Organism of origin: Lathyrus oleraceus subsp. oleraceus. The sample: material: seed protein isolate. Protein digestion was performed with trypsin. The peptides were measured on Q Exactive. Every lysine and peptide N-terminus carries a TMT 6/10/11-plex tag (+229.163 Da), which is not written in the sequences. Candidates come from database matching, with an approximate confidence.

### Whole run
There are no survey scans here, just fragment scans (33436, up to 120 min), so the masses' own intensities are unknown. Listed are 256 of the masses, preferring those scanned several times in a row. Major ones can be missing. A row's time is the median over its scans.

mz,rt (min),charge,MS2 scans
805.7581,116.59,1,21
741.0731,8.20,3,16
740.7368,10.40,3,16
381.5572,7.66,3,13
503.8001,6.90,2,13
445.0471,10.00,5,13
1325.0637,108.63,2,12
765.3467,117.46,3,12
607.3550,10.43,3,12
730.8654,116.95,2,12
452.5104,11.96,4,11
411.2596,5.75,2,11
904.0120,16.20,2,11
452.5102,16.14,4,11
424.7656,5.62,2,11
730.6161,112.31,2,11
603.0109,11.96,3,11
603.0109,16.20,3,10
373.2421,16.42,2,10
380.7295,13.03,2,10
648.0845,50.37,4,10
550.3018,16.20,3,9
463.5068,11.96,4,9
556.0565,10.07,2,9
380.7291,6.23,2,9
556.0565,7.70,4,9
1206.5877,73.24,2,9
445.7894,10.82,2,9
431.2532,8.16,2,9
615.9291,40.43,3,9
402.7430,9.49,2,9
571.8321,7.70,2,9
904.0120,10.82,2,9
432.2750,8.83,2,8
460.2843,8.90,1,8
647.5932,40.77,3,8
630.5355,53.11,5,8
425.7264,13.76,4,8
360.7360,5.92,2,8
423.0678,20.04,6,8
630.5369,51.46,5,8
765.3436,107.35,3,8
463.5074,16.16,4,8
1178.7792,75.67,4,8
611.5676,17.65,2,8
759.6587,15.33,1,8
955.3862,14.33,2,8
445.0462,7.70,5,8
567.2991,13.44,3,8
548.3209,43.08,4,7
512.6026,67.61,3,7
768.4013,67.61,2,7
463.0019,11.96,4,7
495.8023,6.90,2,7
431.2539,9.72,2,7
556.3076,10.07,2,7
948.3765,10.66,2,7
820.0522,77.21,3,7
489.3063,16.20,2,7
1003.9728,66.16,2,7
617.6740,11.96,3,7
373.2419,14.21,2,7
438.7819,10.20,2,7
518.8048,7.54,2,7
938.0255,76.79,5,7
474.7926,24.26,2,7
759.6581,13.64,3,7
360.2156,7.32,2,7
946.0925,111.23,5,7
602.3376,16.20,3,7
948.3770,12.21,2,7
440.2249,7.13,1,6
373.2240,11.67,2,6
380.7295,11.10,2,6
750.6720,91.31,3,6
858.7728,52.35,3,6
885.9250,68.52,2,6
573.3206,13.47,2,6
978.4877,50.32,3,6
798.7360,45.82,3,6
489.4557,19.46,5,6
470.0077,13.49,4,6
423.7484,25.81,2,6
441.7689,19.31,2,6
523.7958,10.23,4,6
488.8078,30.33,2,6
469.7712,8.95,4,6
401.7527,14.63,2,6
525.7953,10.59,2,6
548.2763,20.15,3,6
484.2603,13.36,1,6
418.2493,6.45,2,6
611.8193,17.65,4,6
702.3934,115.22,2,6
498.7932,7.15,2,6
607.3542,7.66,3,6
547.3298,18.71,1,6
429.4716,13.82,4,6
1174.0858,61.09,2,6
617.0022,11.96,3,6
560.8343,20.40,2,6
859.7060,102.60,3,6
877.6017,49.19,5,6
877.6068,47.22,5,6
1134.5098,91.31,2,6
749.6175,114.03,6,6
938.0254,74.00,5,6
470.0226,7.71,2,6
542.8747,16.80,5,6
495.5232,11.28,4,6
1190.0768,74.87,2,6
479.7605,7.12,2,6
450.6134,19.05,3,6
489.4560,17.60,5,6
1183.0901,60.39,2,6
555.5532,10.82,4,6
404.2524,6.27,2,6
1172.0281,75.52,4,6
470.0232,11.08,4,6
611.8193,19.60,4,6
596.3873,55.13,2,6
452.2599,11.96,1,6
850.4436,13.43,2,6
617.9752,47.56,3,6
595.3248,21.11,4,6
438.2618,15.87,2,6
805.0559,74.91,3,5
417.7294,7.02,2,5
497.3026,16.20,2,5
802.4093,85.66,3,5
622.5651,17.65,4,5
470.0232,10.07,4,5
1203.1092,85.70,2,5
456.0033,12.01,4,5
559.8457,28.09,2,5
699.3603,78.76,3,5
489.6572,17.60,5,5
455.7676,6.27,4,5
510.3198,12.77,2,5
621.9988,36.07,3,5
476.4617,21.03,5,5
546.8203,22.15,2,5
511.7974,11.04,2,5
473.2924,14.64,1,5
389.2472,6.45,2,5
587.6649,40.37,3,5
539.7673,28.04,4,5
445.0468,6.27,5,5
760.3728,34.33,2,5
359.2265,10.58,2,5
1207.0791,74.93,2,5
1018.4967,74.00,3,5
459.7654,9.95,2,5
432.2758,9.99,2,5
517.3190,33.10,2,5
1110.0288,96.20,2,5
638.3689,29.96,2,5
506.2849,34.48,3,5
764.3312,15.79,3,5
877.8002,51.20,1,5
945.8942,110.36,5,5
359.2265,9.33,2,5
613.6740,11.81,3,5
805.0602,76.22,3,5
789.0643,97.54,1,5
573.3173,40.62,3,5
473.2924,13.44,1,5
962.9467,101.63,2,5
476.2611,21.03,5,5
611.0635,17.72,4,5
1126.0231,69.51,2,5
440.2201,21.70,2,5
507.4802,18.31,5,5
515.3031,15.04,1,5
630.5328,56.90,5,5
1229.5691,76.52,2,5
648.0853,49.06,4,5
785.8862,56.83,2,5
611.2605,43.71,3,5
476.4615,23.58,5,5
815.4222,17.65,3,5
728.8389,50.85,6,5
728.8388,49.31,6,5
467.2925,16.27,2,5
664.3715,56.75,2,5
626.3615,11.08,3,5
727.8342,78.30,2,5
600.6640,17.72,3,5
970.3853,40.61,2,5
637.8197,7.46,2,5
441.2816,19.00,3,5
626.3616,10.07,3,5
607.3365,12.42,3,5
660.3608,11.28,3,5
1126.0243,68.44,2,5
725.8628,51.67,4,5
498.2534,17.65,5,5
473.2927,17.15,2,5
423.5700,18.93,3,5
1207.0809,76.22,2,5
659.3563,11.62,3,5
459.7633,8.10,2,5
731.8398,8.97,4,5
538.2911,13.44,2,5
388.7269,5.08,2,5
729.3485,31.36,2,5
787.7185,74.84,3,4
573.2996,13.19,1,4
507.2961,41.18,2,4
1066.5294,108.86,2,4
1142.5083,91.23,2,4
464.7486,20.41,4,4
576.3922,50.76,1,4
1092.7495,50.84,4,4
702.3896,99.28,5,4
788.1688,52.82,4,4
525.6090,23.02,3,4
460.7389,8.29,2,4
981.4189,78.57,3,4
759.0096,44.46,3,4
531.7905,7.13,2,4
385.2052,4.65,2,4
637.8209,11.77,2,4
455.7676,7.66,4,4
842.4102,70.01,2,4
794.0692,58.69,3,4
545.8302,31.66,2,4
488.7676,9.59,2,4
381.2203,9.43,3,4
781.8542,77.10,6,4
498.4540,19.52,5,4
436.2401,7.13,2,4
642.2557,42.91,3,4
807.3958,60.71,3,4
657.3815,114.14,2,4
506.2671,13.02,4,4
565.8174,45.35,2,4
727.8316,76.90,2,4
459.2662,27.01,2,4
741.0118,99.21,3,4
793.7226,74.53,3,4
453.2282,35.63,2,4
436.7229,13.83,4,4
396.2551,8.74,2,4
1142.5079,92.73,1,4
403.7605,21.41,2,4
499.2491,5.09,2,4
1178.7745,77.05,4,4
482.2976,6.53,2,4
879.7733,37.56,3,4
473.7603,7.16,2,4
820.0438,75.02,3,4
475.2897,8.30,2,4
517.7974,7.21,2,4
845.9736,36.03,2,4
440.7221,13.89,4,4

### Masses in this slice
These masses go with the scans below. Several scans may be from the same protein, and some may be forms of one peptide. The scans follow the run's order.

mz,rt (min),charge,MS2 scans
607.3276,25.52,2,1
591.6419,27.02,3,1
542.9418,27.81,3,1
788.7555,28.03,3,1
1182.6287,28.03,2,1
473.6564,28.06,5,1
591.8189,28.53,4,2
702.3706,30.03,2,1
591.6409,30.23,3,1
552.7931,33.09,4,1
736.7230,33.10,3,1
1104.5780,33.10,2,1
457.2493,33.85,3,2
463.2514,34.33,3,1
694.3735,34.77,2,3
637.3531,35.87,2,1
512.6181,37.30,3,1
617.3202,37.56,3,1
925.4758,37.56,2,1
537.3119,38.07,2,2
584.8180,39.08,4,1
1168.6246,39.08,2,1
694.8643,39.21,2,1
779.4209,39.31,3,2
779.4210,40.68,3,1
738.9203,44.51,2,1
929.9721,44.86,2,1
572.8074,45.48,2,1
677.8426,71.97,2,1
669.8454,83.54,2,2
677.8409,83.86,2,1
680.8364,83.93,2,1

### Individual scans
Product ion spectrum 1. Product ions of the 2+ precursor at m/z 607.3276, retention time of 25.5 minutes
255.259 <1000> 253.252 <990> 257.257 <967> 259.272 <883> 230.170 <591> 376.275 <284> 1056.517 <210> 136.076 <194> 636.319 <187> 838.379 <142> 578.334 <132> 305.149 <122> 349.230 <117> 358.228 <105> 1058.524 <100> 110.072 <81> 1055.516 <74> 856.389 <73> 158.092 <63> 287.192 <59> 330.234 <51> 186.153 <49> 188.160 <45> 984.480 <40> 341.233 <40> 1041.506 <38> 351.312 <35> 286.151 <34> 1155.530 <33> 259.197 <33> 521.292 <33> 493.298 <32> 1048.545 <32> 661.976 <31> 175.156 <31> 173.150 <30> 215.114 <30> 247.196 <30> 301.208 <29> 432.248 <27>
What each peak is: 136.076 [imm Y], 230.170 [whole tag], 259.197 [a1], 287.192 [b1], 330.234 [a2], 358.228 [b2], 376.275 [y1], 493.298 [a3], 521.292 [b3], 578.334 [y3], 636.319 [b4], 838.379 [b6]
Candidates, best first:
1. GAYDSDK	near certain
Protein: Beta-galactosidase (KIW84_071897, A0A9D4VLY0)

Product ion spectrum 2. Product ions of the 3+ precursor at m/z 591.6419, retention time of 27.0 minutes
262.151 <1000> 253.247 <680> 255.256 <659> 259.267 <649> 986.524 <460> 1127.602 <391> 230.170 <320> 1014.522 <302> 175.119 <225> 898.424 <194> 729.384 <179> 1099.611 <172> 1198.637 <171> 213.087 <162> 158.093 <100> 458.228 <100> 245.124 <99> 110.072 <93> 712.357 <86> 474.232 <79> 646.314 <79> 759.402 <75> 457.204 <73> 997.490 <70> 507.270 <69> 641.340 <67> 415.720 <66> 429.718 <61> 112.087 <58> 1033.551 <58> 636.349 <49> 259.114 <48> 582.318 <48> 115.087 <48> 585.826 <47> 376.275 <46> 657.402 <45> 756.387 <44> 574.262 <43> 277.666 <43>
What each peak is: 112.087 [imm R-NH3], 158.093 [y1-NH3], 175.119 [y1], 213.087 [int. PD], 230.170 [whole tag], 245.124 [y2-NH3], 262.151 [y2], 429.718 [b5(2+)], 457.204 [y4-NH3], 458.228 [b6(2+)], 474.232 [y4], 641.340 [b10-H2O(2+)], 646.314 [y6], 712.357 [b4-NH3], 729.384 [b4], 756.387 [b12(2+)], 759.402 [y7], 898.424 [b6-NH3], 986.524 [a7], 997.490 [b7-NH3], 1014.522 [b7], 1099.611 [a8], 1127.602 [b8], 1198.637 [b9]
Candidates, best first:
1. NNRN[+0.9840]EGVLATPDSR	very likely
2. NN[+0.9840]RNEGVLATPDSR	long shot
Too few site-determining ions to place the modification firmly.
Protein: Cupin type-1 domain-containing protein (KIW84_032049, A0A9D4XTC5)

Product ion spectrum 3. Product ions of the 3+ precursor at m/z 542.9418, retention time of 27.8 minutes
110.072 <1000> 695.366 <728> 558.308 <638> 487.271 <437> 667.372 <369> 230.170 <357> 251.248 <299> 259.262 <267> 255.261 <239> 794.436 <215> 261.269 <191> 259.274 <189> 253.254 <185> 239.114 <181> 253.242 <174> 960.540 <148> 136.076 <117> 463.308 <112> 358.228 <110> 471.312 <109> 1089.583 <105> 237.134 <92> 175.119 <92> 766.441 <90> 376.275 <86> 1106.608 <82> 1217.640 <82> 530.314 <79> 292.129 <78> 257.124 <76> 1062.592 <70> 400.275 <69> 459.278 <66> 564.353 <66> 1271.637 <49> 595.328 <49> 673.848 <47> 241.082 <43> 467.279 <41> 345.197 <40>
What each peak is: 110.072 [imm H], 136.076 [imm Y], 230.170 [whole tag], 237.134 [int. HV], 239.114 [y2-H2O], 257.124 [y2], 292.129 [int. YQ], 358.228 [b1], 459.278 [a2], 487.271 [b2], 530.314 [a3], 558.308 [b3], 667.372 [a4], 695.366 [b4], 766.441 [a5], 794.436 [b5]
Candidates, best first:
1. QEAHVYQADVHT	near certain
Protein: Beta-galactosidase (KIW84_071897, A0A9D4VLY0)

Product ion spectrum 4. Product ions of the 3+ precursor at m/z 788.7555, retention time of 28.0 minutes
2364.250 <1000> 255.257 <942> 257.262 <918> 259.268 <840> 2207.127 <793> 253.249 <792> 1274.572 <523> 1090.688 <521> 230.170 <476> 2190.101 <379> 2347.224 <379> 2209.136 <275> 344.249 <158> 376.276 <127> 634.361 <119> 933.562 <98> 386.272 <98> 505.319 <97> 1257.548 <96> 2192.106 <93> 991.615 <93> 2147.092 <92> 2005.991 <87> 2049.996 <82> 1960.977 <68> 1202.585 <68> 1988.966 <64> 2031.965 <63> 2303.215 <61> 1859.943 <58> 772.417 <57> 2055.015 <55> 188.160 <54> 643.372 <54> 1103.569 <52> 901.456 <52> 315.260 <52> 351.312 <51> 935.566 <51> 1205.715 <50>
What each peak is: 230.170 [whole tag], 376.276 [y1], 386.272 [b1], 505.319 [y2], 634.361 [y3], 643.372 [b3], 772.417 [b4], 901.456 [b5], 991.615 [y4], 1090.688 [y5], 1205.715 [y6], 1257.548 [b8-NH3], 1274.572 [b8], 1859.943 [b11], 1960.977 [y12-H2O], 1988.966 [b12], 2364.250 [precursor]
Candidates, best first:
1. RQEEEEEDVKEEK	near certain
Protein: Cupin type-1 domain-containing protein (KIW84_032049, A0A9D4XTC5)

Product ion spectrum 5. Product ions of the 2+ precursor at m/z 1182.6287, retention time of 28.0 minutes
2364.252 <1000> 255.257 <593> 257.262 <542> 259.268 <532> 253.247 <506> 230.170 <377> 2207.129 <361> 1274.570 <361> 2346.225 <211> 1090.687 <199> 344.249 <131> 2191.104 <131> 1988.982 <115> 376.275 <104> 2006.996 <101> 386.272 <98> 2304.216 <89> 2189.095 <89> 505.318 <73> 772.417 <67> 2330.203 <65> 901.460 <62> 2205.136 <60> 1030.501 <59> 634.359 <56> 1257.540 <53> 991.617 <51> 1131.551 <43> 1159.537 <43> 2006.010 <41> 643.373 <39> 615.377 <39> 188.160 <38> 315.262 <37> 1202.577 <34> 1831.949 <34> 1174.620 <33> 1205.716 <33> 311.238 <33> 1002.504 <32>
The same neutral mass as scan 4, in a different charge state and at about the same time. The peaks in common include that scan's b8, b12, y1, y2, y3, y4, y5 and y6.
What each peak is: 230.170 [whole tag], 376.275 [y1], 386.272 [b1], 505.318 [y2], 615.377 [a3], 634.359 [y3], 643.373 [b3], 772.417 [b4], 901.460 [b5], 991.617 [y4], 1002.504 [a6], 1030.501 [b6], 1090.687 [y5], 1131.551 [a7], 1159.537 [b7], 1205.716 [y6], 1257.540 [b8-NH3], 1274.570 [b8], 1988.982 [b12], 2364.252 [precursor]
Candidates, best first:
1. RQEEEEEDVKEEK	near certain
Protein: Cupin type-1 domain-containing protein (KIW84_032049, A0A9D4XTC5)

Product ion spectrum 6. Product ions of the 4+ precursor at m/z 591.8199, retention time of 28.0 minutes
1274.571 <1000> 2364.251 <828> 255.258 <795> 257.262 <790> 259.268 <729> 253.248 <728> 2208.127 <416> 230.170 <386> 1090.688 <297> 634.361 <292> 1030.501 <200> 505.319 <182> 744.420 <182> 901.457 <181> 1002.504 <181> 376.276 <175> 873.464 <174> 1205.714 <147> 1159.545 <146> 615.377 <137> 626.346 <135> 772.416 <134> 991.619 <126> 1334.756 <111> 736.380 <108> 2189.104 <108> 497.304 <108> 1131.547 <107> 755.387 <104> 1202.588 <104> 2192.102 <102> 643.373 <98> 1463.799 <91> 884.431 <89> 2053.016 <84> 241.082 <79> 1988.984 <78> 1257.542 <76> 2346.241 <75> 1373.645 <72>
The same neutral mass as scan 4, at another charge and at about the same time. The peaks in common include that scan's b8, b12, y1, y2, y3, y4, y5 and y6.
What each peak is: 230.170 [whole tag], 376.276 [y1], 497.304 [b2-NH3], 505.319 [y2], 615.377 [a3], 626.346 [b3-NH3], 634.361 [y3], 643.373 [b3], 744.420 [a4], 755.387 [b4-NH3], 772.416 [b4], 873.464 [a5], 884.431 [b5-NH3], 901.457 [b5], 991.619 [y4], 1002.504 [a6], 1030.501 [b6], 1090.688 [y5], 1131.547 [a7], 1159.545 [b7], 1205.714 [y6], 1257.542 [b8-NH3], 1274.571 [b8], 1334.756 [y7], 1373.645 [b9], 1463.799 [y8], 1988.984 [b12], 2364.251 [precursor]
Candidates, best first:
1. RQEEEEEDVKEEK	near certain
Protein: Cupin type-1 domain-containing protein (KIW84_032049, A0A9D4XTC5)

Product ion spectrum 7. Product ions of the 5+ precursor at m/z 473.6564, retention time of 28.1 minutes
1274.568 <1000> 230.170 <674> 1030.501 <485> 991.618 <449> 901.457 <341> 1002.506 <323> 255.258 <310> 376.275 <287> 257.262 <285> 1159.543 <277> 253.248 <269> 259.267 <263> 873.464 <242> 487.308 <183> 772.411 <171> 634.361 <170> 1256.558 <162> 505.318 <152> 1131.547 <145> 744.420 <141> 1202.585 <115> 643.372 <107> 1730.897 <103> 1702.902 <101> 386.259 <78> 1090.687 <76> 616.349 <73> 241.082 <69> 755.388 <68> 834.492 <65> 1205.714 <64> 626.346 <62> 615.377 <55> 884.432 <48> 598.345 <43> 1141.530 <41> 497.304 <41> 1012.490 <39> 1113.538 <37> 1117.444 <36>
The same neutral mass as scan 4, at another charge and at about the same time. Shared peaks include that scan's b5, b8, y1, y2, y3, y4, y5 and y6.
What each peak is: 230.170 [whole tag], 376.275 [y1], 487.308 [y2-H2O], 497.304 [b2-NH3], 505.318 [y2], 615.377 [a3], 616.349 [y3-H2O], 626.346 [b3-NH3], 634.361 [y3], 643.372 [b3], 744.420 [a4], 755.388 [b4-NH3], 772.411 [b4], 873.464 [a5], 884.432 [b5-NH3], 901.457 [b5], 991.618 [y4], 1002.506 [a6], 1012.490 [b6-H2O], 1030.501 [b6], 1090.687 [y5], 1131.547 [a7], 1141.530 [b7-H2O], 1159.543 [b7], 1205.714 [y6], 1256.558 [b8-H2O], 1274.568 [b8], 1702.902 [a10], 1730.897 [b10]
Candidates, best first:
1. RQEEEEEDVKEEK	near certain
Protein: Cupin type-1 domain-containing protein (KIW84_032049, A0A9D4XTC5)

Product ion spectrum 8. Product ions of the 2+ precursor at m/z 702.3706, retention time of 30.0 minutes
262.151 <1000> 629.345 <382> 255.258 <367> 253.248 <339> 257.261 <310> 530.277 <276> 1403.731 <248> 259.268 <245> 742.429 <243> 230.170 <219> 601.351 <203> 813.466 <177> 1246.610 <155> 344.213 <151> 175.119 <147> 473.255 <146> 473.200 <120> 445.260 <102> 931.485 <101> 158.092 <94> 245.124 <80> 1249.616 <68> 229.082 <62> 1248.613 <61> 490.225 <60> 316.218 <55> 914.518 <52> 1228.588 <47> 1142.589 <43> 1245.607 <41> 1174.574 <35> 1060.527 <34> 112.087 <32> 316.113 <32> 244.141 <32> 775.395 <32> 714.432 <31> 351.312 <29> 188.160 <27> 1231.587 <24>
What each peak is: 112.087 [imm R-NH3], 158.092 [y1-NH3], 175.119 [y1], 229.082 [int. P[+15.9949]D], 230.170 [whole tag], 244.141 [y2-H2O], 245.124 [y2-NH3], 262.151 [y2], 316.113 [int. P[+15.9949]DS], 316.218 [a1], 344.213 [b1], 445.260 [a2], 473.200 [y4-NH3], 473.255 [b2], 490.225 [y4], 530.277 [b3], 601.351 [a4], 629.345 [b4], 714.432 [a5], 742.429 [b5], 775.395 [y7], 813.466 [b6], 914.518 [b7], 931.485 [y9], 1060.527 [y10], 1142.589 [b9], 1403.731 [precursor]
Candidates, best first:
1. NEGVLATP[+15.9949]DSR	likely
Protein: Cupin type-1 domain-containing protein (KIW84_032049, A0A9D4XTC5), if the peptide is right

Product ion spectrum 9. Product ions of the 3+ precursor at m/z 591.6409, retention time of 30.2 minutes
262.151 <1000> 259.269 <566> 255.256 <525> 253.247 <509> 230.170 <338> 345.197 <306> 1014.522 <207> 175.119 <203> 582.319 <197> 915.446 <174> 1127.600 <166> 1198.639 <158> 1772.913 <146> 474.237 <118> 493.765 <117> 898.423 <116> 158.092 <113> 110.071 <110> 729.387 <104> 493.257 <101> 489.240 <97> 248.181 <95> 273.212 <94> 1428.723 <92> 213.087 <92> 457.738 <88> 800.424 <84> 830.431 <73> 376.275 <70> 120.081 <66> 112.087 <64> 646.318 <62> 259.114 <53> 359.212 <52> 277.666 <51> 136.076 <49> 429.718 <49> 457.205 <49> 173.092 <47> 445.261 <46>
Same precursor as scan 2, but 3 min later. A modification may sit on another residue here, which would move the fragments between the two sites. Recurring here: that scan's b5(2+), b7, b8, b9, y1, y2, y4 and y6.
What each peak is: 112.087 [imm R-NH3], 158.092 [y1-NH3], 173.092 [int. AT], 175.119 [y1], 213.087 [int. PD], 230.170 [whole tag], 262.151 [y2], 345.197 [b1], 429.718 [b5(2+)], 457.205 [y4-NH3], 474.237 [y4], 646.318 [y6], 729.387 [b4], 898.423 [b6-NH3], 915.446 [b6], 1014.522 [b7], 1127.600 [b8], 1198.639 [b9], 1428.723 [y13], 1772.913 [precursor]
Candidates, best first:
1. N[+0.9840]NRNEGVLATPDSR	very likely
2. NNRN[+0.9840]EGVLATPDSR	long shot
Too few site-determining ions to place the modification firmly.
Protein: Cupin type-1 domain-containing protein (KIW84_032049, A0A9D4XTC5)

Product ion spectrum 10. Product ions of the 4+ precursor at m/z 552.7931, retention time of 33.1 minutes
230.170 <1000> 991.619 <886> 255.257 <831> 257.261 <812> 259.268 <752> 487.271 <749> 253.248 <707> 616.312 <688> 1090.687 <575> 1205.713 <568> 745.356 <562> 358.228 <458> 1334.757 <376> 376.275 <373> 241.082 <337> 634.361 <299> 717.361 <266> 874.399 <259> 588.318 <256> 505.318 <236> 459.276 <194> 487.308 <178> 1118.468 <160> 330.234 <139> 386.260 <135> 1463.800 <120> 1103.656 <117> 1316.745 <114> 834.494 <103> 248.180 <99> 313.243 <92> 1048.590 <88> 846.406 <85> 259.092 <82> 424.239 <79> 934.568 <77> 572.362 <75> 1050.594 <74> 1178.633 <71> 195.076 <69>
Compared with scan 5, the neutral mass is about 156.10 Da lighter. The peaks in common include scan 5's y1, y2, y3, y4, y5 and y6. Moved by the same mass: that scan's b3 to 487.271 (b2 here), b4 to 616.312 (b3 here), b5 to 745.356 (b4 here), b6 to 874.399 (b5 here), b8 to 1118.468 (b7 here).
What each peak is: 230.170 [whole tag], 241.082 [int. EE-H2O], 259.092 [int. EE], 330.234 [a1], 358.228 [b1], 376.275 [y1], 459.276 [a2], 487.271 [b2], 487.308 [y2-H2O], 505.318 [y2], 572.362 [int. DVK], 588.318 [a3], 616.312 [b3], 634.361 [y3], 717.361 [a4], 745.356 [b4], 846.406 [a5], 874.399 [b5], 991.619 [y4], 1090.687 [y5], 1118.468 [b7], 1205.713 [y6], 1316.745 [y7-H2O], 1334.757 [y7], 1463.800 [y8]
Candidates, best first:
1. QEEEEEDVKEEK	near certain
Protein: Cupin type-1 domain-containing protein (KIW84_032049, A0A9D4XTC5)

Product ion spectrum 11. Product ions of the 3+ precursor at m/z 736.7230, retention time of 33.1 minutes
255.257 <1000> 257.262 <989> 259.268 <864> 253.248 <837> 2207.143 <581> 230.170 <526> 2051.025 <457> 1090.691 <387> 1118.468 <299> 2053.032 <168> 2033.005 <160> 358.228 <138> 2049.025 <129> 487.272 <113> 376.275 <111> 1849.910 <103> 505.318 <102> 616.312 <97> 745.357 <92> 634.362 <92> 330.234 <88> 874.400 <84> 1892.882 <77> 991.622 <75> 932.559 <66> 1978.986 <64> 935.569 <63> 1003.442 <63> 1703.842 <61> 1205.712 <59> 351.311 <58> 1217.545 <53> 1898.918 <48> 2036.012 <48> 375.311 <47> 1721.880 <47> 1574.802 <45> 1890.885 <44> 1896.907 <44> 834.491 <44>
Same neutral mass as scan 10, at another charge and at about the same time. Recurring here: scan 10's b5, b7, y1, y2, y3, y4, y5 and y6.
What each peak is: 230.170 [whole tag], 330.234 [a1], 358.228 [b1], 376.275 [y1], 487.272 [b2], 505.318 [y2], 616.312 [b3], 634.362 [y3], 745.357 [b4], 874.400 [b5], 991.622 [y4], 1003.442 [b6], 1090.691 [y5], 1118.468 [b7], 1205.712 [y6], 1217.545 [b8], 1574.802 [b9], 1703.842 [b10], 1721.880 [y10]
Candidates, best first:
1. QEEEEEDVKEEK	near certain
Protein: Cupin type-1 domain-containing protein (KIW84_032049, A0A9D4XTC5)

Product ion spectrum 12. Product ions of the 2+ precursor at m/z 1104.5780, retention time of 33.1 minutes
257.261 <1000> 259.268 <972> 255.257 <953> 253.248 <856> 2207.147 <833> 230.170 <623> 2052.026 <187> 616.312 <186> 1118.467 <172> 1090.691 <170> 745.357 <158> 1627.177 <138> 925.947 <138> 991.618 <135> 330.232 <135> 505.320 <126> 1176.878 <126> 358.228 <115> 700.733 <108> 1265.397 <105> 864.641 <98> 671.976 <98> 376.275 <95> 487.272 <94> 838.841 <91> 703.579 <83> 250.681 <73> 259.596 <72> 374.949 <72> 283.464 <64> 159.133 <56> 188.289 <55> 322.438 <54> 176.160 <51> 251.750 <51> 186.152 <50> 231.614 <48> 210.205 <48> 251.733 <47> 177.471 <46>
The same neutral mass as scan 10, at another charge and at about the same time. Shared peaks include scan 10's b2, b3, b4, b7, y1, y2, y4 and y5.
What each peak is: 230.170 [whole tag], 330.232 [a1], 358.228 [b1], 376.275 [y1], 487.272 [b2], 505.320 [y2], 616.312 [b3], 745.357 [b4], 991.618 [y4], 1090.691 [y5], 1118.467 [b7]
Candidates, best first:
1. QEEEEEDVKEEK	near certain
Protein: Cupin type-1 domain-containing protein (KIW84_032049, A0A9D4XTC5)

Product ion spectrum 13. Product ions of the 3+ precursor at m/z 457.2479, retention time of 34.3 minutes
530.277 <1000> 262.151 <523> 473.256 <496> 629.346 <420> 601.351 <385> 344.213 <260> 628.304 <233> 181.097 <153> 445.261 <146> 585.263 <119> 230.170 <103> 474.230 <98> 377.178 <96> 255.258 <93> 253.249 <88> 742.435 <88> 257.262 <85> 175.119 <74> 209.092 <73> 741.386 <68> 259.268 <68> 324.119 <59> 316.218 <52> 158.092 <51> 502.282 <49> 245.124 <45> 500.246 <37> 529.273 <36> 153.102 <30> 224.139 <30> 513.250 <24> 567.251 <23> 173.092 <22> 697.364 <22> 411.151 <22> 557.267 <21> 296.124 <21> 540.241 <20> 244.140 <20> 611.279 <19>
Relative to scan 9, this peptide measures about 403.18 Da lighter. Recurring here: scan 9's y1, y2 and y4.
What each peak is: 153.102 [int. T[-18.0106]P-CO], 158.092 [y1-NH3], 175.119 [y1], 181.097 [int. T[-18.0106]P], 230.170 [whole tag], 244.140 [y2-H2O], 245.124 [y2-NH3], 262.151 [y2], 296.124 [int. T[-18.0106]PD], 316.218 [a1], 344.213 [b1], 377.178 [y3], 445.261 [a2], 473.256 [b2], 474.230 [y4], 502.282 [a3], 513.250 [b3-NH3], 530.277 [b3], 540.241 [y5-NH3], 557.267 [y5], 601.351 [a4], 611.279 [y6-NH3], 628.304 [y6], 629.346 [b4], 741.386 [y7], 742.435 [b5]
Candidates, best first:
1. NEGVLAT[-18.0106]PDSR	very likely
Protein: Cupin type-1 domain-containing protein (KIW84_032049, A0A9D4XTC5)

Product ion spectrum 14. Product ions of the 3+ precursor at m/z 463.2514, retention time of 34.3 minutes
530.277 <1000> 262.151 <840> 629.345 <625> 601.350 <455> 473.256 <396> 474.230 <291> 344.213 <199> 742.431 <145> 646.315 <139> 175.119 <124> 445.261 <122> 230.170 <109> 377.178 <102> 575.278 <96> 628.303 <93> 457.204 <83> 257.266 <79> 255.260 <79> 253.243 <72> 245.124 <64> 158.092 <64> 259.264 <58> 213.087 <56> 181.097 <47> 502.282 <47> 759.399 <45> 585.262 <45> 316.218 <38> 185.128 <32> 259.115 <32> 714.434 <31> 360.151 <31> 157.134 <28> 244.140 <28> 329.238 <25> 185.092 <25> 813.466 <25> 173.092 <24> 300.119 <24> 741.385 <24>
Compared with scan 13, this peptide measures about 18.01 Da heavier. Recurring here: scan 13's b2, b3, b4, b5, y1, y2, y3 and y4. Shifted by that mass: scan 13's y5 to 575.278, y6 to 646.315, y7 to 759.399.
What each peak is: 157.134 [int. LA-CO], 158.092 [y1-NH3], 173.092 [int. AT], 175.119 [y1], 185.092 [int. PD-CO], 185.128 [int. LA], 213.087 [int. PD], 230.170 [whole tag], 244.140 [y2-H2O], 245.124 [y2-NH3], 262.151 [y2], 300.119 [int. PDS], 316.218 [a1], 344.213 [b1], 360.151 [y3-NH3], 377.178 [y3], 445.261 [a2], 457.204 [y4-NH3], 473.256 [b2], 474.230 [y4], 502.282 [a3], 530.277 [b3], 575.278 [y5], 601.350 [a4], 628.303 [y6-H2O], 629.345 [b4], 646.315 [y6], 714.434 [a5], 741.385 [y7-H2O], 742.431 [b5], 759.399 [y7], 813.466 [b6]
Candidates, best first:
1. NEGVLATPDSR	near certain
Protein: Cupin type-1 domain-containing protein (KIW84_032049, A0A9D4XTC5)

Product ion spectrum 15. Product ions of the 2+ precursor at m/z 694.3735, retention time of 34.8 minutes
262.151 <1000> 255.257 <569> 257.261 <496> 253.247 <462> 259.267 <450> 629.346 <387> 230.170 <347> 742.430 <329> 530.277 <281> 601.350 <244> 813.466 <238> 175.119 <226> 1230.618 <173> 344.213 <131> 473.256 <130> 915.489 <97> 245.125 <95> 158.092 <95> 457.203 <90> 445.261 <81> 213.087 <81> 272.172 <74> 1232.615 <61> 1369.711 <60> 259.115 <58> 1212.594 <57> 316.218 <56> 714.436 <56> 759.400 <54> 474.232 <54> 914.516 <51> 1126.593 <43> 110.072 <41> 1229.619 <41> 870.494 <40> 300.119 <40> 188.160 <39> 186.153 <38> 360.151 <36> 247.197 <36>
The same neutral mass as scan 14, at another charge and at about the same time. Recurring here: that scan's b3, b4, b5, b6, y1, y2, y4 and y7.
What each peak is: 158.092 [y1-NH3], 175.119 [y1], 213.087 [int. PD], 230.170 [whole tag], 245.125 [y2-NH3], 262.151 [y2], 300.119 [int. PDS], 316.218 [a1], 344.213 [b1], 360.151 [y3-NH3], 445.261 [a2], 457.203 [y4-NH3], 473.256 [b2], 474.232 [y4], 530.277 [b3], 601.350 [a4], 629.346 [b4], 714.436 [a5], 742.430 [b5], 759.400 [y7], 813.466 [b6], 914.516 [b7], 915.489 [y9], 1126.593 [b9]
Candidates, best first:
1. NEGVLATPDSR	near certain
Protein: Cupin type-1 domain-containing protein (KIW84_032049, A0A9D4XTC5)

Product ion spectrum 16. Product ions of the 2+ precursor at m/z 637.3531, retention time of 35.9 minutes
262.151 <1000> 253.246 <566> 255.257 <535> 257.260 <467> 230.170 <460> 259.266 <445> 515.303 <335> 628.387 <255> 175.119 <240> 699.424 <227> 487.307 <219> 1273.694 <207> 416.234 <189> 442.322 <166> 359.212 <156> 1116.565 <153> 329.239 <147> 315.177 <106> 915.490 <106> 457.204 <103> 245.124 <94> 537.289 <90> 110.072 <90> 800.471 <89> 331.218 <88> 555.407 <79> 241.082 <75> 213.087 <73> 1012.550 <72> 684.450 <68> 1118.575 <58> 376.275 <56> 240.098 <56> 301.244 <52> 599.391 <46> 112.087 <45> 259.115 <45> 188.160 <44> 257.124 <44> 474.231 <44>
Against scan 14, the neutral mass is about 114.04 Da lighter. Shared peaks include that scan's y1, y2 and y4. Moved by the same mass: that scan's b2 to 359.212 (b1 here), b3 to 416.234 (b2 here), b4 to 515.303 (b3 here), b5 to 628.387 (b4 here), b6 to 699.424 (b5 here).
What each peak is: 112.087 [imm R-NH3], 175.119 [y1], 213.087 [int. PD], 230.170 [whole tag], 245.124 [y2-NH3], 262.151 [y2], 331.218 [a1], 359.212 [b1], 416.234 [b2], 457.204 [y4-NH3], 474.231 [y4], 487.307 [a3], 515.303 [b3], 628.387 [b4], 699.424 [b5], 800.471 [b6], 915.490 [y9], 1012.550 [b8], 1273.694 [precursor]
Candidates, best first:
1. EGVLATPDSR	near certain
Protein: Cupin type-1 domain-containing protein (KIW84_032049, A0A9D4XTC5)

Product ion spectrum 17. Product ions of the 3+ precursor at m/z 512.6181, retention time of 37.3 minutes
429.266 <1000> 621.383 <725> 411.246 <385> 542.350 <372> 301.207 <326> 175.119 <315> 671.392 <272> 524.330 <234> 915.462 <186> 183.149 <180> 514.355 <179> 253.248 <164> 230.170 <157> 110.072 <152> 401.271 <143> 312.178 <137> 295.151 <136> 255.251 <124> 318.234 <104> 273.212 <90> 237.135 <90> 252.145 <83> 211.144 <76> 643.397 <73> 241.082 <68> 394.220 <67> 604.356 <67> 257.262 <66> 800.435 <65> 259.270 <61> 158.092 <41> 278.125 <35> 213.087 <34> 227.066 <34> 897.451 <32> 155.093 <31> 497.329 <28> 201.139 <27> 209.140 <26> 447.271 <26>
What each peak is: 110.072 [imm H], 158.092 [y1-NH3], 175.119 [y1], 183.149 [int. PI-CO], 209.140 [int. VH-CO], 211.144 [int. PI], 213.087 [int. DP], 230.170 [whole tag], 237.135 [int. VH], 273.212 [a1], 295.151 [y2-NH3], 301.207 [b1], 312.178 [y2], 394.220 [y3-NH3], 401.271 [a2], 411.246 [y3], 429.266 [b2], 447.271 [int. PIVH], 514.355 [a3], 524.330 [y4], 542.350 [b3], 604.356 [y5-NH3], 621.383 [y5], 643.397 [a4], 671.392 [b4], 800.435 [b5], 897.451 [b6-H2O], 915.462 [b6]
Candidates, best first:
1. AQLEEDPIVHR	near certain
Protein: 26S proteasome regulatory subunit rpn6 (KIW84_060937, A0A9D4W111)

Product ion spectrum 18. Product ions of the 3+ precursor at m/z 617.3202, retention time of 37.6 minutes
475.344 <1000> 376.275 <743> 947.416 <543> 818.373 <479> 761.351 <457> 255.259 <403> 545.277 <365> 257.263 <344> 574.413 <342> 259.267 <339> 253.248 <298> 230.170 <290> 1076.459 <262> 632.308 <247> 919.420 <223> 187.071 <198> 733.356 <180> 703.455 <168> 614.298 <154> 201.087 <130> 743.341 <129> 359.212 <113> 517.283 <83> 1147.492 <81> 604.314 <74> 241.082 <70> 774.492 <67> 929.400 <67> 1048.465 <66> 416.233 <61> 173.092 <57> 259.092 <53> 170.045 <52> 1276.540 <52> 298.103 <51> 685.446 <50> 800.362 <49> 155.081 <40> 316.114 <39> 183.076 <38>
What each peak is: 173.092 [int. EA-CO], 183.076 [int. EA-H2O], 187.071 [int. EG], 201.087 [int. EA], 230.170 [whole tag], 241.082 [int. EE-H2O], 259.092 [int. EE], 298.103 [int. EGE-H2O], 316.114 [int. EGE], 359.212 [b1], 376.275 [y1], 475.344 [y2], 574.413 [y3], 604.314 [a4], 614.298 [b4-H2O], 632.308 [b4], 685.446 [y4-H2O], 703.455 [y4], 733.356 [a5], 743.341 [b5-H2O], 761.351 [b5], 774.492 [y5], 800.362 [b6-H2O], 818.373 [b6], 919.420 [a7], 929.400 [b7-H2O], 947.416 [b7], 1048.465 [a8], 1076.459 [b8], 1147.492 [b9], 1276.540 [b10]
Candidates, best first:
1. ESEGEGEEAEVVK	near certain
Protein: Cupin type-1 domain-containing protein (KIW84_032049, A0A9D4XTC5)

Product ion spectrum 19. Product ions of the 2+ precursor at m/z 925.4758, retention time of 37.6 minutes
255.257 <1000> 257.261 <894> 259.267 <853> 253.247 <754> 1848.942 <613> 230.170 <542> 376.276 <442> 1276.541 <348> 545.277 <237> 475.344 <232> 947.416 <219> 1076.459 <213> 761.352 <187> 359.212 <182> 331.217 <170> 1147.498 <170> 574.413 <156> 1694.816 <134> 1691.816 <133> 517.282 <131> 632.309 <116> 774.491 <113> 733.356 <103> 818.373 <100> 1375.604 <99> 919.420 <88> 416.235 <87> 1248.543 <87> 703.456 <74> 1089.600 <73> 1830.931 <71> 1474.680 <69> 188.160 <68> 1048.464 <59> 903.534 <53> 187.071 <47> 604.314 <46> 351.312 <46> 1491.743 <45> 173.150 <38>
The same neutral mass as scan 18, in a different charge state and at about the same time. Recurring here: that scan's b8, b9, b10, y1, y2, y3, y4 and y5.
What each peak is: 230.170 [whole tag], 331.217 [a1], 359.212 [b1], 376.276 [y1], 475.344 [y2], 574.413 [y3], 604.314 [a4], 632.309 [b4], 703.456 [y4], 733.356 [a5], 761.352 [b5], 774.491 [y5], 818.373 [b6], 903.534 [y6], 919.420 [a7], 947.416 [b7], 1048.464 [a8], 1076.459 [b8], 1089.600 [y8], 1147.498 [b9], 1248.543 [a10], 1276.541 [b10], 1375.604 [b11], 1474.680 [b12], 1491.743 [y12]
Candidates, best first:
1. ESEGEGEEAEVVK	near certain
Protein: Cupin type-1 domain-containing protein (KIW84_032049, A0A9D4XTC5)

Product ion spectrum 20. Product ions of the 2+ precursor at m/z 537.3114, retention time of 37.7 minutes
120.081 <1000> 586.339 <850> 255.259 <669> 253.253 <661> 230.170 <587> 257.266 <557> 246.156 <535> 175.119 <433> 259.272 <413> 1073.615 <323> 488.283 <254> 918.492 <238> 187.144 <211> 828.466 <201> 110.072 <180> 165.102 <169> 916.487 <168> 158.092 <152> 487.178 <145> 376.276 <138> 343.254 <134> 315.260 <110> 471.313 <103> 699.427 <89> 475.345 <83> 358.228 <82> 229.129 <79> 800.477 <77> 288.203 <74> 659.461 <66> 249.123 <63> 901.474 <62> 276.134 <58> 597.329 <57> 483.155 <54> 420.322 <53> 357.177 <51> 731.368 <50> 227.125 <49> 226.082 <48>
What each peak is: 158.092 [y1-NH3], 175.119 [y1], 229.129 [y2-NH3], 230.170 [whole tag], 246.156 [y2], 315.260 [a1], 343.254 [b1], 357.177 [int. QDI], 471.313 [b2], 488.283 [y4], 586.339 [b3], 699.427 [b4], 731.368 [y6], 800.477 [a5], 828.466 [b5], 1073.615 [precursor]
Candidates, best first:
1. LQDIEAR	near certain
Protein: Histidinol dehydrogenase, chloroplastic (KIW84_014580, A0A9D5BNL5)

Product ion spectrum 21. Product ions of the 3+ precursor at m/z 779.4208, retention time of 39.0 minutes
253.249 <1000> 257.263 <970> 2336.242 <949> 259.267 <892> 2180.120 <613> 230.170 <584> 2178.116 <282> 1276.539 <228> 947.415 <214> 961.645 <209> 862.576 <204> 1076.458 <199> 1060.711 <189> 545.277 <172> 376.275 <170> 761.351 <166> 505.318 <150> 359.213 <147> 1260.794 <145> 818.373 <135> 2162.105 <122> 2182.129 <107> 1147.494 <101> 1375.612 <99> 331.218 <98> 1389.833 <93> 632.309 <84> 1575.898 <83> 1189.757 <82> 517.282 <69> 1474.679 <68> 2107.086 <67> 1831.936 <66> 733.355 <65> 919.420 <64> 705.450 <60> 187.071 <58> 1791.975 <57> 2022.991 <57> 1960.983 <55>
Against scan 18, this peptide measures about 486.30 Da heavier. Recurring here: that scan's b4, b5, b6, b7, b8, b9, b10 and y1. Moved by the same mass: that scan's y2 to 961.645 (y4 here), y3 to 1060.711 (y5 here), y4 to 1189.757 (y6 here), y5 to 1260.794 (y7 here).
What each peak is: 230.170 [whole tag], 331.218 [a1], 359.213 [b1], 376.275 [y1], 505.318 [y2], 632.309 [b4], 733.355 [a5], 761.351 [b5], 818.373 [b6], 862.576 [y3], 919.420 [a7], 947.415 [b7], 961.645 [y4], 1060.711 [y5], 1076.458 [b8], 1147.494 [b9], 1189.757 [y6], 1260.794 [y7], 1276.539 [b10], 1375.612 [b11], 1389.833 [y8], 1474.679 [b12], 1575.898 [y10], 1831.936 [b13], 1960.983 [b14], 2336.242 [precursor]
Candidates, best first:
1. ESEGEGEEAEVVKEK	near certain
Protein: Cupin type-1 domain-containing protein (KIW84_032049, A0A9D4XTC5)

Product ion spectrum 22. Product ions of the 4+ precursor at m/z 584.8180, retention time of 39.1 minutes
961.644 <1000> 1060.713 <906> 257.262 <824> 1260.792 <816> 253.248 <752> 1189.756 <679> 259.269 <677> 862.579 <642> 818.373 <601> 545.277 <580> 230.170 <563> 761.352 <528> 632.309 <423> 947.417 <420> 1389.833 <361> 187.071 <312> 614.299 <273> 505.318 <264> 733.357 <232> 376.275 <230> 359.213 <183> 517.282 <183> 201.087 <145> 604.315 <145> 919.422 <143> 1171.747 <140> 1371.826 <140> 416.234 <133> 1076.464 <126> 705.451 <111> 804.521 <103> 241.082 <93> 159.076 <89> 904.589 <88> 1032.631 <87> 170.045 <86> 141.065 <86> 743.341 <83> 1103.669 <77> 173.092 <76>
The same neutral mass as scan 21, in a different charge state and at about the same time. Recurring here: that scan's y1, y2, y3, y4, y5, y6, y7 and y8.
What each peak is: 159.076 [int. EG-CO], 173.092 [int. EA-CO], 187.071 [int. EG], 201.087 [int. EA], 230.170 [whole tag], 359.213 [b1], 376.275 [y1], 505.318 [y2], 604.315 [a4], 614.299 [b4-H2O], 632.309 [b4], 733.357 [a5], 743.341 [b5-H2O], 761.352 [b5], 818.373 [b6], 862.579 [y3], 919.422 [a7], 947.417 [b7], 961.644 [y4], 1060.713 [y5], 1076.464 [b8], 1171.747 [y6-H2O], 1189.756 [y6], 1260.792 [y7], 1371.826 [y8-H2O], 1389.833 [y8]
Candidates, best first:
1. ESEGEGEEAEVVKEK	near certain
Protein: Cupin type-1 domain-containing protein (KIW84_032049, A0A9D4XTC5)

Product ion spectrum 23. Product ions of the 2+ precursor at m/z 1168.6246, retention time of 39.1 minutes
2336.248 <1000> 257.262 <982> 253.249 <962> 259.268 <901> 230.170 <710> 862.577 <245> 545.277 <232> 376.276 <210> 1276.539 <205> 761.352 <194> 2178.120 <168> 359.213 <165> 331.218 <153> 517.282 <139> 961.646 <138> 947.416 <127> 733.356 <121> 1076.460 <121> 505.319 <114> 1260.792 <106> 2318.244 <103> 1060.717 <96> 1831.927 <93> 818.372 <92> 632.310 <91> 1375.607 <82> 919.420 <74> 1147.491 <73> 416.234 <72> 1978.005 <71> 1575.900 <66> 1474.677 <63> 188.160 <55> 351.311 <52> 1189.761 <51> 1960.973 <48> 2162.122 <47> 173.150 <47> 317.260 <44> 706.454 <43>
Same neutral mass as scan 21, in a different charge state and at about the same time. The peaks in common include that scan's y1, y2, y3, y4, y5, y6, y7 and y10.
What each peak is: 230.170 [whole tag], 331.218 [a1], 359.213 [b1], 376.276 [y1], 505.319 [y2], 632.310 [b4], 733.356 [a5], 761.352 [b5], 818.372 [b6], 862.577 [y3], 919.420 [a7], 947.416 [b7], 961.646 [y4], 1060.717 [y5], 1076.460 [b8], 1147.491 [b9], 1189.761 [y6], 1260.792 [y7], 1276.539 [b10], 1375.607 [b11], 1474.677 [b12], 1575.900 [y10], 1831.927 [b13], 1960.973 [b14], 2336.248 [precursor]
Candidates, best first:
1. ESEGEGEEAEVVKEK	near certain
Protein: Cupin type-1 domain-containing protein (KIW84_032049, A0A9D4XTC5)

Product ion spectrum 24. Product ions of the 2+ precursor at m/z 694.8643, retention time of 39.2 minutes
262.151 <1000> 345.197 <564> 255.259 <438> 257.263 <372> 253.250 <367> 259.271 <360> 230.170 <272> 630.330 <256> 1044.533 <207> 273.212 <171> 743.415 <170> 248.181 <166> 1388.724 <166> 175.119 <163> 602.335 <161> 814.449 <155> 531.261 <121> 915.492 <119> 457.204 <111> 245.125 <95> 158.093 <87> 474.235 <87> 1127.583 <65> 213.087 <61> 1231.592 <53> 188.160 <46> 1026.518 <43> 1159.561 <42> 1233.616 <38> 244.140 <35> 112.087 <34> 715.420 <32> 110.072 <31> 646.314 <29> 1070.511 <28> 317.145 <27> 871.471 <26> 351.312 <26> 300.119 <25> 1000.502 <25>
Against scan 15, the neutral mass is about 0.98 Da heavier. Shared peaks include scan 15's y1 and y2. Shifted by that mass: scan 15's b1 to 345.197, b2 to 474.235, b3 to 531.261, b4 to 630.330, b5 to 743.415.
What each peak is: 112.087 [imm R-NH3], 158.093 [y1-NH3], 175.119 [y1], 213.087 [int. PD], 230.170 [whole tag], 244.140 [y2-H2O], 245.125 [y2-NH3], 262.151 [y2], 300.119 [int. PDS], 345.197 [b1], 474.235 [b2], 531.261 [b3], 602.335 [a4], 630.330 [b4], 646.314 [y6], 715.420 [a5], 743.415 [b5], 814.449 [b6], 915.492 [b7], 1026.518 [y10-H2O], 1044.533 [y10], 1127.583 [b9], 1388.724 [precursor]
Candidates, best first:
1. N[+0.9840]EGVLATPDSR	near certain
Protein: Cupin type-1 domain-containing protein (KIW84_032049, A0A9D4XTC5)

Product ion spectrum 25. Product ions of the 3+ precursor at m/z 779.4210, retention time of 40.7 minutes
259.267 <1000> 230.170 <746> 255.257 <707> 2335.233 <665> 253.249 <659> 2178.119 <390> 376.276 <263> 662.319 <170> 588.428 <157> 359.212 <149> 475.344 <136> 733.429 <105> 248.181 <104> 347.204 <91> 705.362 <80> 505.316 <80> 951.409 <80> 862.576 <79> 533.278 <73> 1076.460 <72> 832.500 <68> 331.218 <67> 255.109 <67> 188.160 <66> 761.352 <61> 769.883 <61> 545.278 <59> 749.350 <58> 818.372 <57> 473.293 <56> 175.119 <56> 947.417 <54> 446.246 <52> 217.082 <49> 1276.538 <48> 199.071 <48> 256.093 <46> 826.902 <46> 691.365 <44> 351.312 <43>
Same precursor as scan 21, but 2 min later. Recurring here: scan 21's b5, b6, b7, b8, b10, y1, y2 and y3.
What each peak is: 230.170 [whole tag], 331.218 [a1], 359.212 [b1], 376.276 [y1], 446.246 [b2], 505.316 [y2], 761.352 [b5], 818.372 [b6], 862.576 [y3], 947.417 [b7], 1076.460 [b8], 1276.538 [b10]
Candidates, best first:
1. ESEGEGEEAEVVKEK	very likely
Protein: Cupin type-1 domain-containing protein (KIW84_032049, A0A9D4XTC5)

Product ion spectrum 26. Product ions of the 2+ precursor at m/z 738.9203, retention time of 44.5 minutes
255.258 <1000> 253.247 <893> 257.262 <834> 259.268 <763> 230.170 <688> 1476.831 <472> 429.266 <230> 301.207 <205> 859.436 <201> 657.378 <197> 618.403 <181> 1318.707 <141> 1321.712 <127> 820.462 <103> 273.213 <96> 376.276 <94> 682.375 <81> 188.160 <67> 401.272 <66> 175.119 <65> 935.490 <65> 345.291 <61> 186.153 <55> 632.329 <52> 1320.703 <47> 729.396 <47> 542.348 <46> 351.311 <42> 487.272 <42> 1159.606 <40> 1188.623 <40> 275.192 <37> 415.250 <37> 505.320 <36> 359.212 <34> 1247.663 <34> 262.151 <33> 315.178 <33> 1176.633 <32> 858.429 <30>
What each peak is: 230.170 [whole tag], 273.213 [a1], 301.207 [b1], 401.272 [a2], 429.266 [b2], 542.348 [b3], 618.403 [y3], 657.378 [b4], 820.462 [y5], 859.436 [b6], 935.490 [y6], 1159.606 [y8-NH3], 1176.633 [y8], 1476.831 [precursor]
Candidates, best first:
1. AQLDSDKEL	near certain
Protein: Protein disulfide-isomerase 5-1 (KIW84_057671, A0A9D4X2U9)

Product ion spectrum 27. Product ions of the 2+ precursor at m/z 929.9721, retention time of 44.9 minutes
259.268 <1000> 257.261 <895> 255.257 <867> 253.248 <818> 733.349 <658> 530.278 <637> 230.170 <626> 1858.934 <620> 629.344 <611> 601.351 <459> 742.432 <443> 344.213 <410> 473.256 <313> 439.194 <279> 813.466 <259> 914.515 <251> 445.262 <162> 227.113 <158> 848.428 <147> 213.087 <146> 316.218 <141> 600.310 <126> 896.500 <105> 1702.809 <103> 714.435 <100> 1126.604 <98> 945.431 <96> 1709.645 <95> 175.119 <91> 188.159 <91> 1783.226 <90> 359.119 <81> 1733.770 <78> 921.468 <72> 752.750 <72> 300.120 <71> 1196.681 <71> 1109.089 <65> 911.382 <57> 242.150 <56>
Compared with scan 15, the neutral mass is about 471.20 Da heavier. The peaks in common include scan 15's b1, b2, b3, b4, b5, b6, b7 and b9. Moved by the same mass: that scan's y2 to 733.349 (y6 here), y4 to 945.431 (y8 here).
What each peak is: 230.170 [whole tag], 300.120 [int. PDS], 316.218 [a1], 344.213 [b1], 359.119 [y3-H2O], 445.262 [a2], 473.256 [b2], 530.278 [b3], 601.351 [a4], 629.344 [b4], 714.435 [a5], 733.349 [y6], 742.432 [b5], 813.466 [b6], 896.500 [b7-H2O], 914.515 [b7], 921.468 [precursor-NH3(2+)], 945.431 [y8], 1126.604 [b9], 1858.934 [precursor]
Candidates, best first:
1. NEGVLATPDSRIQDD	near certain
Protein: Cupin type-1 domain-containing protein (KIW84_032049, A0A9D4XTC5)

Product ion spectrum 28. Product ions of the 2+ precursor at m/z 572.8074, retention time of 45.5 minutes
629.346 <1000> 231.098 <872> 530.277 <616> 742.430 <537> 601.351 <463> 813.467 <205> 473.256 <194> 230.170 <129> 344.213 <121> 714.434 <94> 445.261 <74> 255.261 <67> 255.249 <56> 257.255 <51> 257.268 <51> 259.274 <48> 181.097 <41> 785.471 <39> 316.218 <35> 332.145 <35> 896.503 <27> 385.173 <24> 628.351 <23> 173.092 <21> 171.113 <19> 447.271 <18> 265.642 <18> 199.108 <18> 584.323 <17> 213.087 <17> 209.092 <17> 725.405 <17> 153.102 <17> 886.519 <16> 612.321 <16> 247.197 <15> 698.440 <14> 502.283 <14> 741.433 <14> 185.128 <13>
Against scan 14, the neutral mass is about 243.13 Da lighter. Recurring here: that scan's b1, b2, b3, b4, b5 and b6. Moved by the same mass: scan 14's y4 to 231.098 (y2 here), y5 to 332.145 (y3 here).
What each peak is: 171.113 [int. TP-CO], 173.092 [int. AT], 181.097 [int. TP-H2O], 185.128 [int. LA], 199.108 [int. TP], 213.087 [y2-H2O], 230.170 [whole tag], 231.098 [y2], 316.218 [a1], 332.145 [y3], 344.213 [b1], 385.173 [y4-H2O], 445.261 [a2], 473.256 [b2], 502.283 [a3], 530.277 [b3], 601.351 [a4], 612.321 [b4-NH3], 629.346 [b4], 714.434 [a5], 725.405 [b5-NH3], 742.430 [b5], 785.471 [a6], 813.467 [b6], 896.503 [b7-H2O]
Candidates, best first:
1. NEGVLATPD	near certain
Protein: Cupin type-1 domain-containing protein (KIW84_032049, A0A9D4XTC5)

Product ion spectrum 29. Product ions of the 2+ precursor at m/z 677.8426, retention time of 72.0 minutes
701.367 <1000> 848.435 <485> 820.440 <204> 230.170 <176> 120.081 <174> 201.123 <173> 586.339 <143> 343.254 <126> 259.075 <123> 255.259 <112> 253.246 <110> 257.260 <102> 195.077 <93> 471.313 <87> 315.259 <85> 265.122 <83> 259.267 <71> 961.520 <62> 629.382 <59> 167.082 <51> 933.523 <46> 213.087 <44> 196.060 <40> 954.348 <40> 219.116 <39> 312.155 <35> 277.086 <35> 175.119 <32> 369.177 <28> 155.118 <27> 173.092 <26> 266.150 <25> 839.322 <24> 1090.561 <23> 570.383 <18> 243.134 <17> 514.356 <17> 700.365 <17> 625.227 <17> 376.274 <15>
What each peak is: 120.081 [imm F], 201.123 [y2-CH4SO], 230.170 [whole tag], 243.134 [int. IE], 259.075 [int. EM[+15.9949]-H2O], 265.122 [y2], 277.086 [int. EM[+15.9949]], 315.259 [a1], 343.254 [b1], 471.313 [b2], 586.339 [b3], 701.367 [b4], 820.440 [a5], 848.435 [b5], 933.523 [a6], 961.520 [b6], 1090.561 [b7]
Candidates, best first:
1. IQDDFIEM[+15.9949]V	near certain
Protein: Cupin type-1 domain-containing protein (KIW84_032049, A0A9D4XTC5)

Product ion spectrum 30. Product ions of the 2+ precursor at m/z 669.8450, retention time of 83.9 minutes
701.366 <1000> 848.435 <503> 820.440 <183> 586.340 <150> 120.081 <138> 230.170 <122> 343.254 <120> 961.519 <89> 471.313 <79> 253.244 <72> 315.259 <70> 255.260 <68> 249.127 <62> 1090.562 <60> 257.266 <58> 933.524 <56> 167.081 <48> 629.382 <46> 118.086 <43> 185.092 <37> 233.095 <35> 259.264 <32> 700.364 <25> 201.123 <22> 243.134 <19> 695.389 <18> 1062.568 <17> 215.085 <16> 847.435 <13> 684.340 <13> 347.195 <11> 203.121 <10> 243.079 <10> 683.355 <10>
Against scan 29, this peptide measures about 16.00 Da lighter. Shared peaks include scan 29's b1, b2, b3, b4, b5, b6 and b7. Moved by the same mass: that scan's y2 to 249.127.
What each peak is: 118.086 [y1], 120.081 [imm F], 230.170 [whole tag], 243.134 [int. IE], 249.127 [y2], 315.259 [a1], 343.254 [b1], 471.313 [b2], 586.340 [b3], 683.355 [b4-H2O], 684.340 [b4-NH3], 701.366 [b4], 820.440 [a5], 848.435 [b5], 933.524 [a6], 961.519 [b6], 1062.568 [a7], 1090.562 [b7]
Candidates, best first:
1. IQDDFIEMV	near certain
Protein: Cupin type-1 domain-containing protein (KIW84_032049, A0A9D4XTC5)

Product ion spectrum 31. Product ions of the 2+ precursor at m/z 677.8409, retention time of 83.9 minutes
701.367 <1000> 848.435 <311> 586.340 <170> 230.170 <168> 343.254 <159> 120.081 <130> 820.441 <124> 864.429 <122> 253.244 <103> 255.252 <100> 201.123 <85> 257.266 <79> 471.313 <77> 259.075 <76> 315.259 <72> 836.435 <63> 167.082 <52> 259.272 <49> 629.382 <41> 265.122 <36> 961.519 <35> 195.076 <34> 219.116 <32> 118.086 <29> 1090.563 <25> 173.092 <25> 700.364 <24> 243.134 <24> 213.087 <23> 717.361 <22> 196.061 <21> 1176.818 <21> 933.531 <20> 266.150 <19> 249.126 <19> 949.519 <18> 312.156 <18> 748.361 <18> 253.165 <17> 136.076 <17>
The same precursor as scan 29, but 12 min later. Shared peaks include scan 29's b1, b2, b3, b4, b5, b6, b7 and y2.
What each peak is: 118.086 [y1], 120.081 [imm F], 201.123 [y2-CH4SO], 230.170 [whole tag], 243.134 [int. IE], 265.122 [y2], 315.259 [a1], 343.254 [b1], 471.313 [b2], 586.340 [b3], 701.367 [b4], 820.441 [a5], 848.435 [b5], 933.531 [a6], 961.519 [b6], 1090.563 [b7]
Candidates, best first:
1. IQDDFIEM[+15.9949]V	near certain
Protein: Cupin type-1 domain-containing protein (KIW84_032049, A0A9D4XTC5)

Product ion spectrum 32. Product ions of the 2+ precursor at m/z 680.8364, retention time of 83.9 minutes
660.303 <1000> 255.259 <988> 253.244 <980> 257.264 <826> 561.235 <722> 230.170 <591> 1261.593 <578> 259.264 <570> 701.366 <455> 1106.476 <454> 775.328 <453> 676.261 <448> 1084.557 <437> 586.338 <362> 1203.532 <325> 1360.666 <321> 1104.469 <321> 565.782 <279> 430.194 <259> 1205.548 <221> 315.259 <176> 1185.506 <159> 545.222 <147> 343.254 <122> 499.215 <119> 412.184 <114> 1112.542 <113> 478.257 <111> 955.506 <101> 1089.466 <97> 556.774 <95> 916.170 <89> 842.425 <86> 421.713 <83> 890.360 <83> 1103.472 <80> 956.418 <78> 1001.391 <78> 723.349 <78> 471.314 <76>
Against scan 30, this peptide measures about 21.98 Da heavier. The peaks in common include scan 30's b1, b2, b3 and b4. Shifted by that mass: scan 30's b7 to 1112.542.
What each peak is: 230.170 [whole tag], 315.259 [a1], 343.254 [b1], 412.184 [int. FIE[+21.9819]], 471.314 [b2], 586.338 [b3], 660.303 [y5], 701.366 [b4], 775.328 [y6], 890.360 [y7], 1001.391 [y8-NH3], 1112.542 [b7], 1360.666 [precursor]
Candidates, best first:
1. IQDDFIEMV plus a sodium ion in place of a proton (+21.982 Da), site not determined	very likely
Protein: Cupin type-1 domain-containing protein (KIW84_032049, A0A9D4XTC5)

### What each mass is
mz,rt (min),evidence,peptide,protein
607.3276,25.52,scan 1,GAYDSDK,Beta-galactosidase (A0A9D4VLY0)
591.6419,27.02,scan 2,NNRN[+0.9840]EGVLATPDSR (site uncertain),Cupin type-1 domain-containing protein (A0A9D4XTC5)
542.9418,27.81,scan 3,QEAHVYQADVHT,Beta-galactosidase (A0A9D4VLY0)
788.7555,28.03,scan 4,RQEEEEEDVKEEK,Cupin type-1 domain-containing protein (A0A9D4XTC5)
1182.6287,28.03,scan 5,RQEEEEEDVKEEK,Cupin type-1 domain-containing protein (A0A9D4XTC5)
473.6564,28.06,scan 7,RQEEEEEDVKEEK,Cupin type-1 domain-containing protein (A0A9D4XTC5)
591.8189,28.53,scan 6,RQEEEEEDVKEEK,Cupin type-1 domain-containing protein (A0A9D4XTC5)
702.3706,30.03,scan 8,NEGVLATP[+15.9949]DSR (uncertain),"Cupin type-1 domain-containing protein (A0A9D4XTC5), if the peptide is right"
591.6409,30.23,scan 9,N[+0.9840]NRNEGVLATPDSR (site uncertain),Cupin type-1 domain-containing protein (A0A9D4XTC5)
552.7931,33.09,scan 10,QEEEEEDVKEEK,Cupin type-1 domain-containing protein (A0A9D4XTC5)
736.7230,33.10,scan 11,QEEEEEDVKEEK,Cupin type-1 domain-containing protein (A0A9D4XTC5)
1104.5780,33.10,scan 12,QEEEEEDVKEEK,Cupin type-1 domain-containing protein (A0A9D4XTC5)
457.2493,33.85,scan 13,NEGVLAT[-18.0106]PDSR,Cupin type-1 domain-containing protein (A0A9D4XTC5)
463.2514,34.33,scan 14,NEGVLATPDSR,Cupin type-1 domain-containing protein (A0A9D4XTC5)
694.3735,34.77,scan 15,NEGVLATPDSR,Cupin type-1 domain-containing protein (A0A9D4XTC5)
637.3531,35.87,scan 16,EGVLATPDSR,Cupin type-1 domain-containing protein (A0A9D4XTC5)
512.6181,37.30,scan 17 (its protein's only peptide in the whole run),AQLEEDPIVHR,26S proteasome regulatory subunit rpn6 (A0A9D4W111) (rests on one peptide)
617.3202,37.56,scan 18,ESEGEGEEAEVVK,Cupin type-1 domain-containing protein (A0A9D4XTC5)
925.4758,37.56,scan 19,ESEGEGEEAEVVK,Cupin type-1 domain-containing protein (A0A9D4XTC5)
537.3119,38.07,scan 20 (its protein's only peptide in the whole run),LQDIEAR,"Histidinol dehydrogenase, chloroplastic (A0A9D5BNL5) (rests on one peptide)"
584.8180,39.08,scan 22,ESEGEGEEAEVVKEK,Cupin type-1 domain-containing protein (A0A9D4XTC5)
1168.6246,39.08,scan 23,ESEGEGEEAEVVKEK,Cupin type-1 domain-containing protein (A0A9D4XTC5)
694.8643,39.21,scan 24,N[+0.9840]EGVLATPDSR,Cupin type-1 domain-containing protein (A0A9D4XTC5)
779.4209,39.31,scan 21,ESEGEGEEAEVVKEK,Cupin type-1 domain-containing protein (A0A9D4XTC5)
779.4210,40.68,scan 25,ESEGEGEEAEVVKEK,Cupin type-1 domain-containing protein (A0A9D4XTC5)
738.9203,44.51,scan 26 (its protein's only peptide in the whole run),AQLDSDKEL,Protein disulfide-isomerase 5-1 (A0A9D4X2U9) (rests on one peptide)
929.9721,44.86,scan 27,NEGVLATPDSRIQDD,Cupin type-1 domain-containing protein (A0A9D4XTC5)
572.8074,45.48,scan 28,NEGVLATPD,Cupin type-1 domain-containing protein (A0A9D4XTC5)
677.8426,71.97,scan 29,IQDDFIEM[+15.9949]V,Cupin type-1 domain-containing protein (A0A9D4XTC5)
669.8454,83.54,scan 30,IQDDFIEMV,Cupin type-1 domain-containing protein (A0A9D4XTC5)
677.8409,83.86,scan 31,IQDDFIEM[+15.9949]V,Cupin type-1 domain-containing protein (A0A9D4XTC5)
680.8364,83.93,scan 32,"IQDDFIEMV and a sodium ion in place of a proton (+21.982 Da), position not fixed by the fragments",Cupin type-1 domain-containing protein (A0A9D4XTC5)

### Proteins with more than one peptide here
- Scans 1 and 3: 2 peptides of Beta-galactosidase (KIW84_071897, A0A9D4VLY0). These scans cover residues 369-380 and 713-719 of its 893 residues.
- Scans 2, 4, 5, 6, 7, 9, 10, 11, 12, 13, 14, 15, 16, 18, 19, 21, 22, 23, 24, 25, 27, 28, 29, 30, 31 and 32: 10 peptides of Cupin type-1 domain-containing protein (KIW84_032049, A0A9D4XTC5). These scans cover residues 314-328, 351-363 and 544-566 of its 566 residues. Scan 8 may belong here too.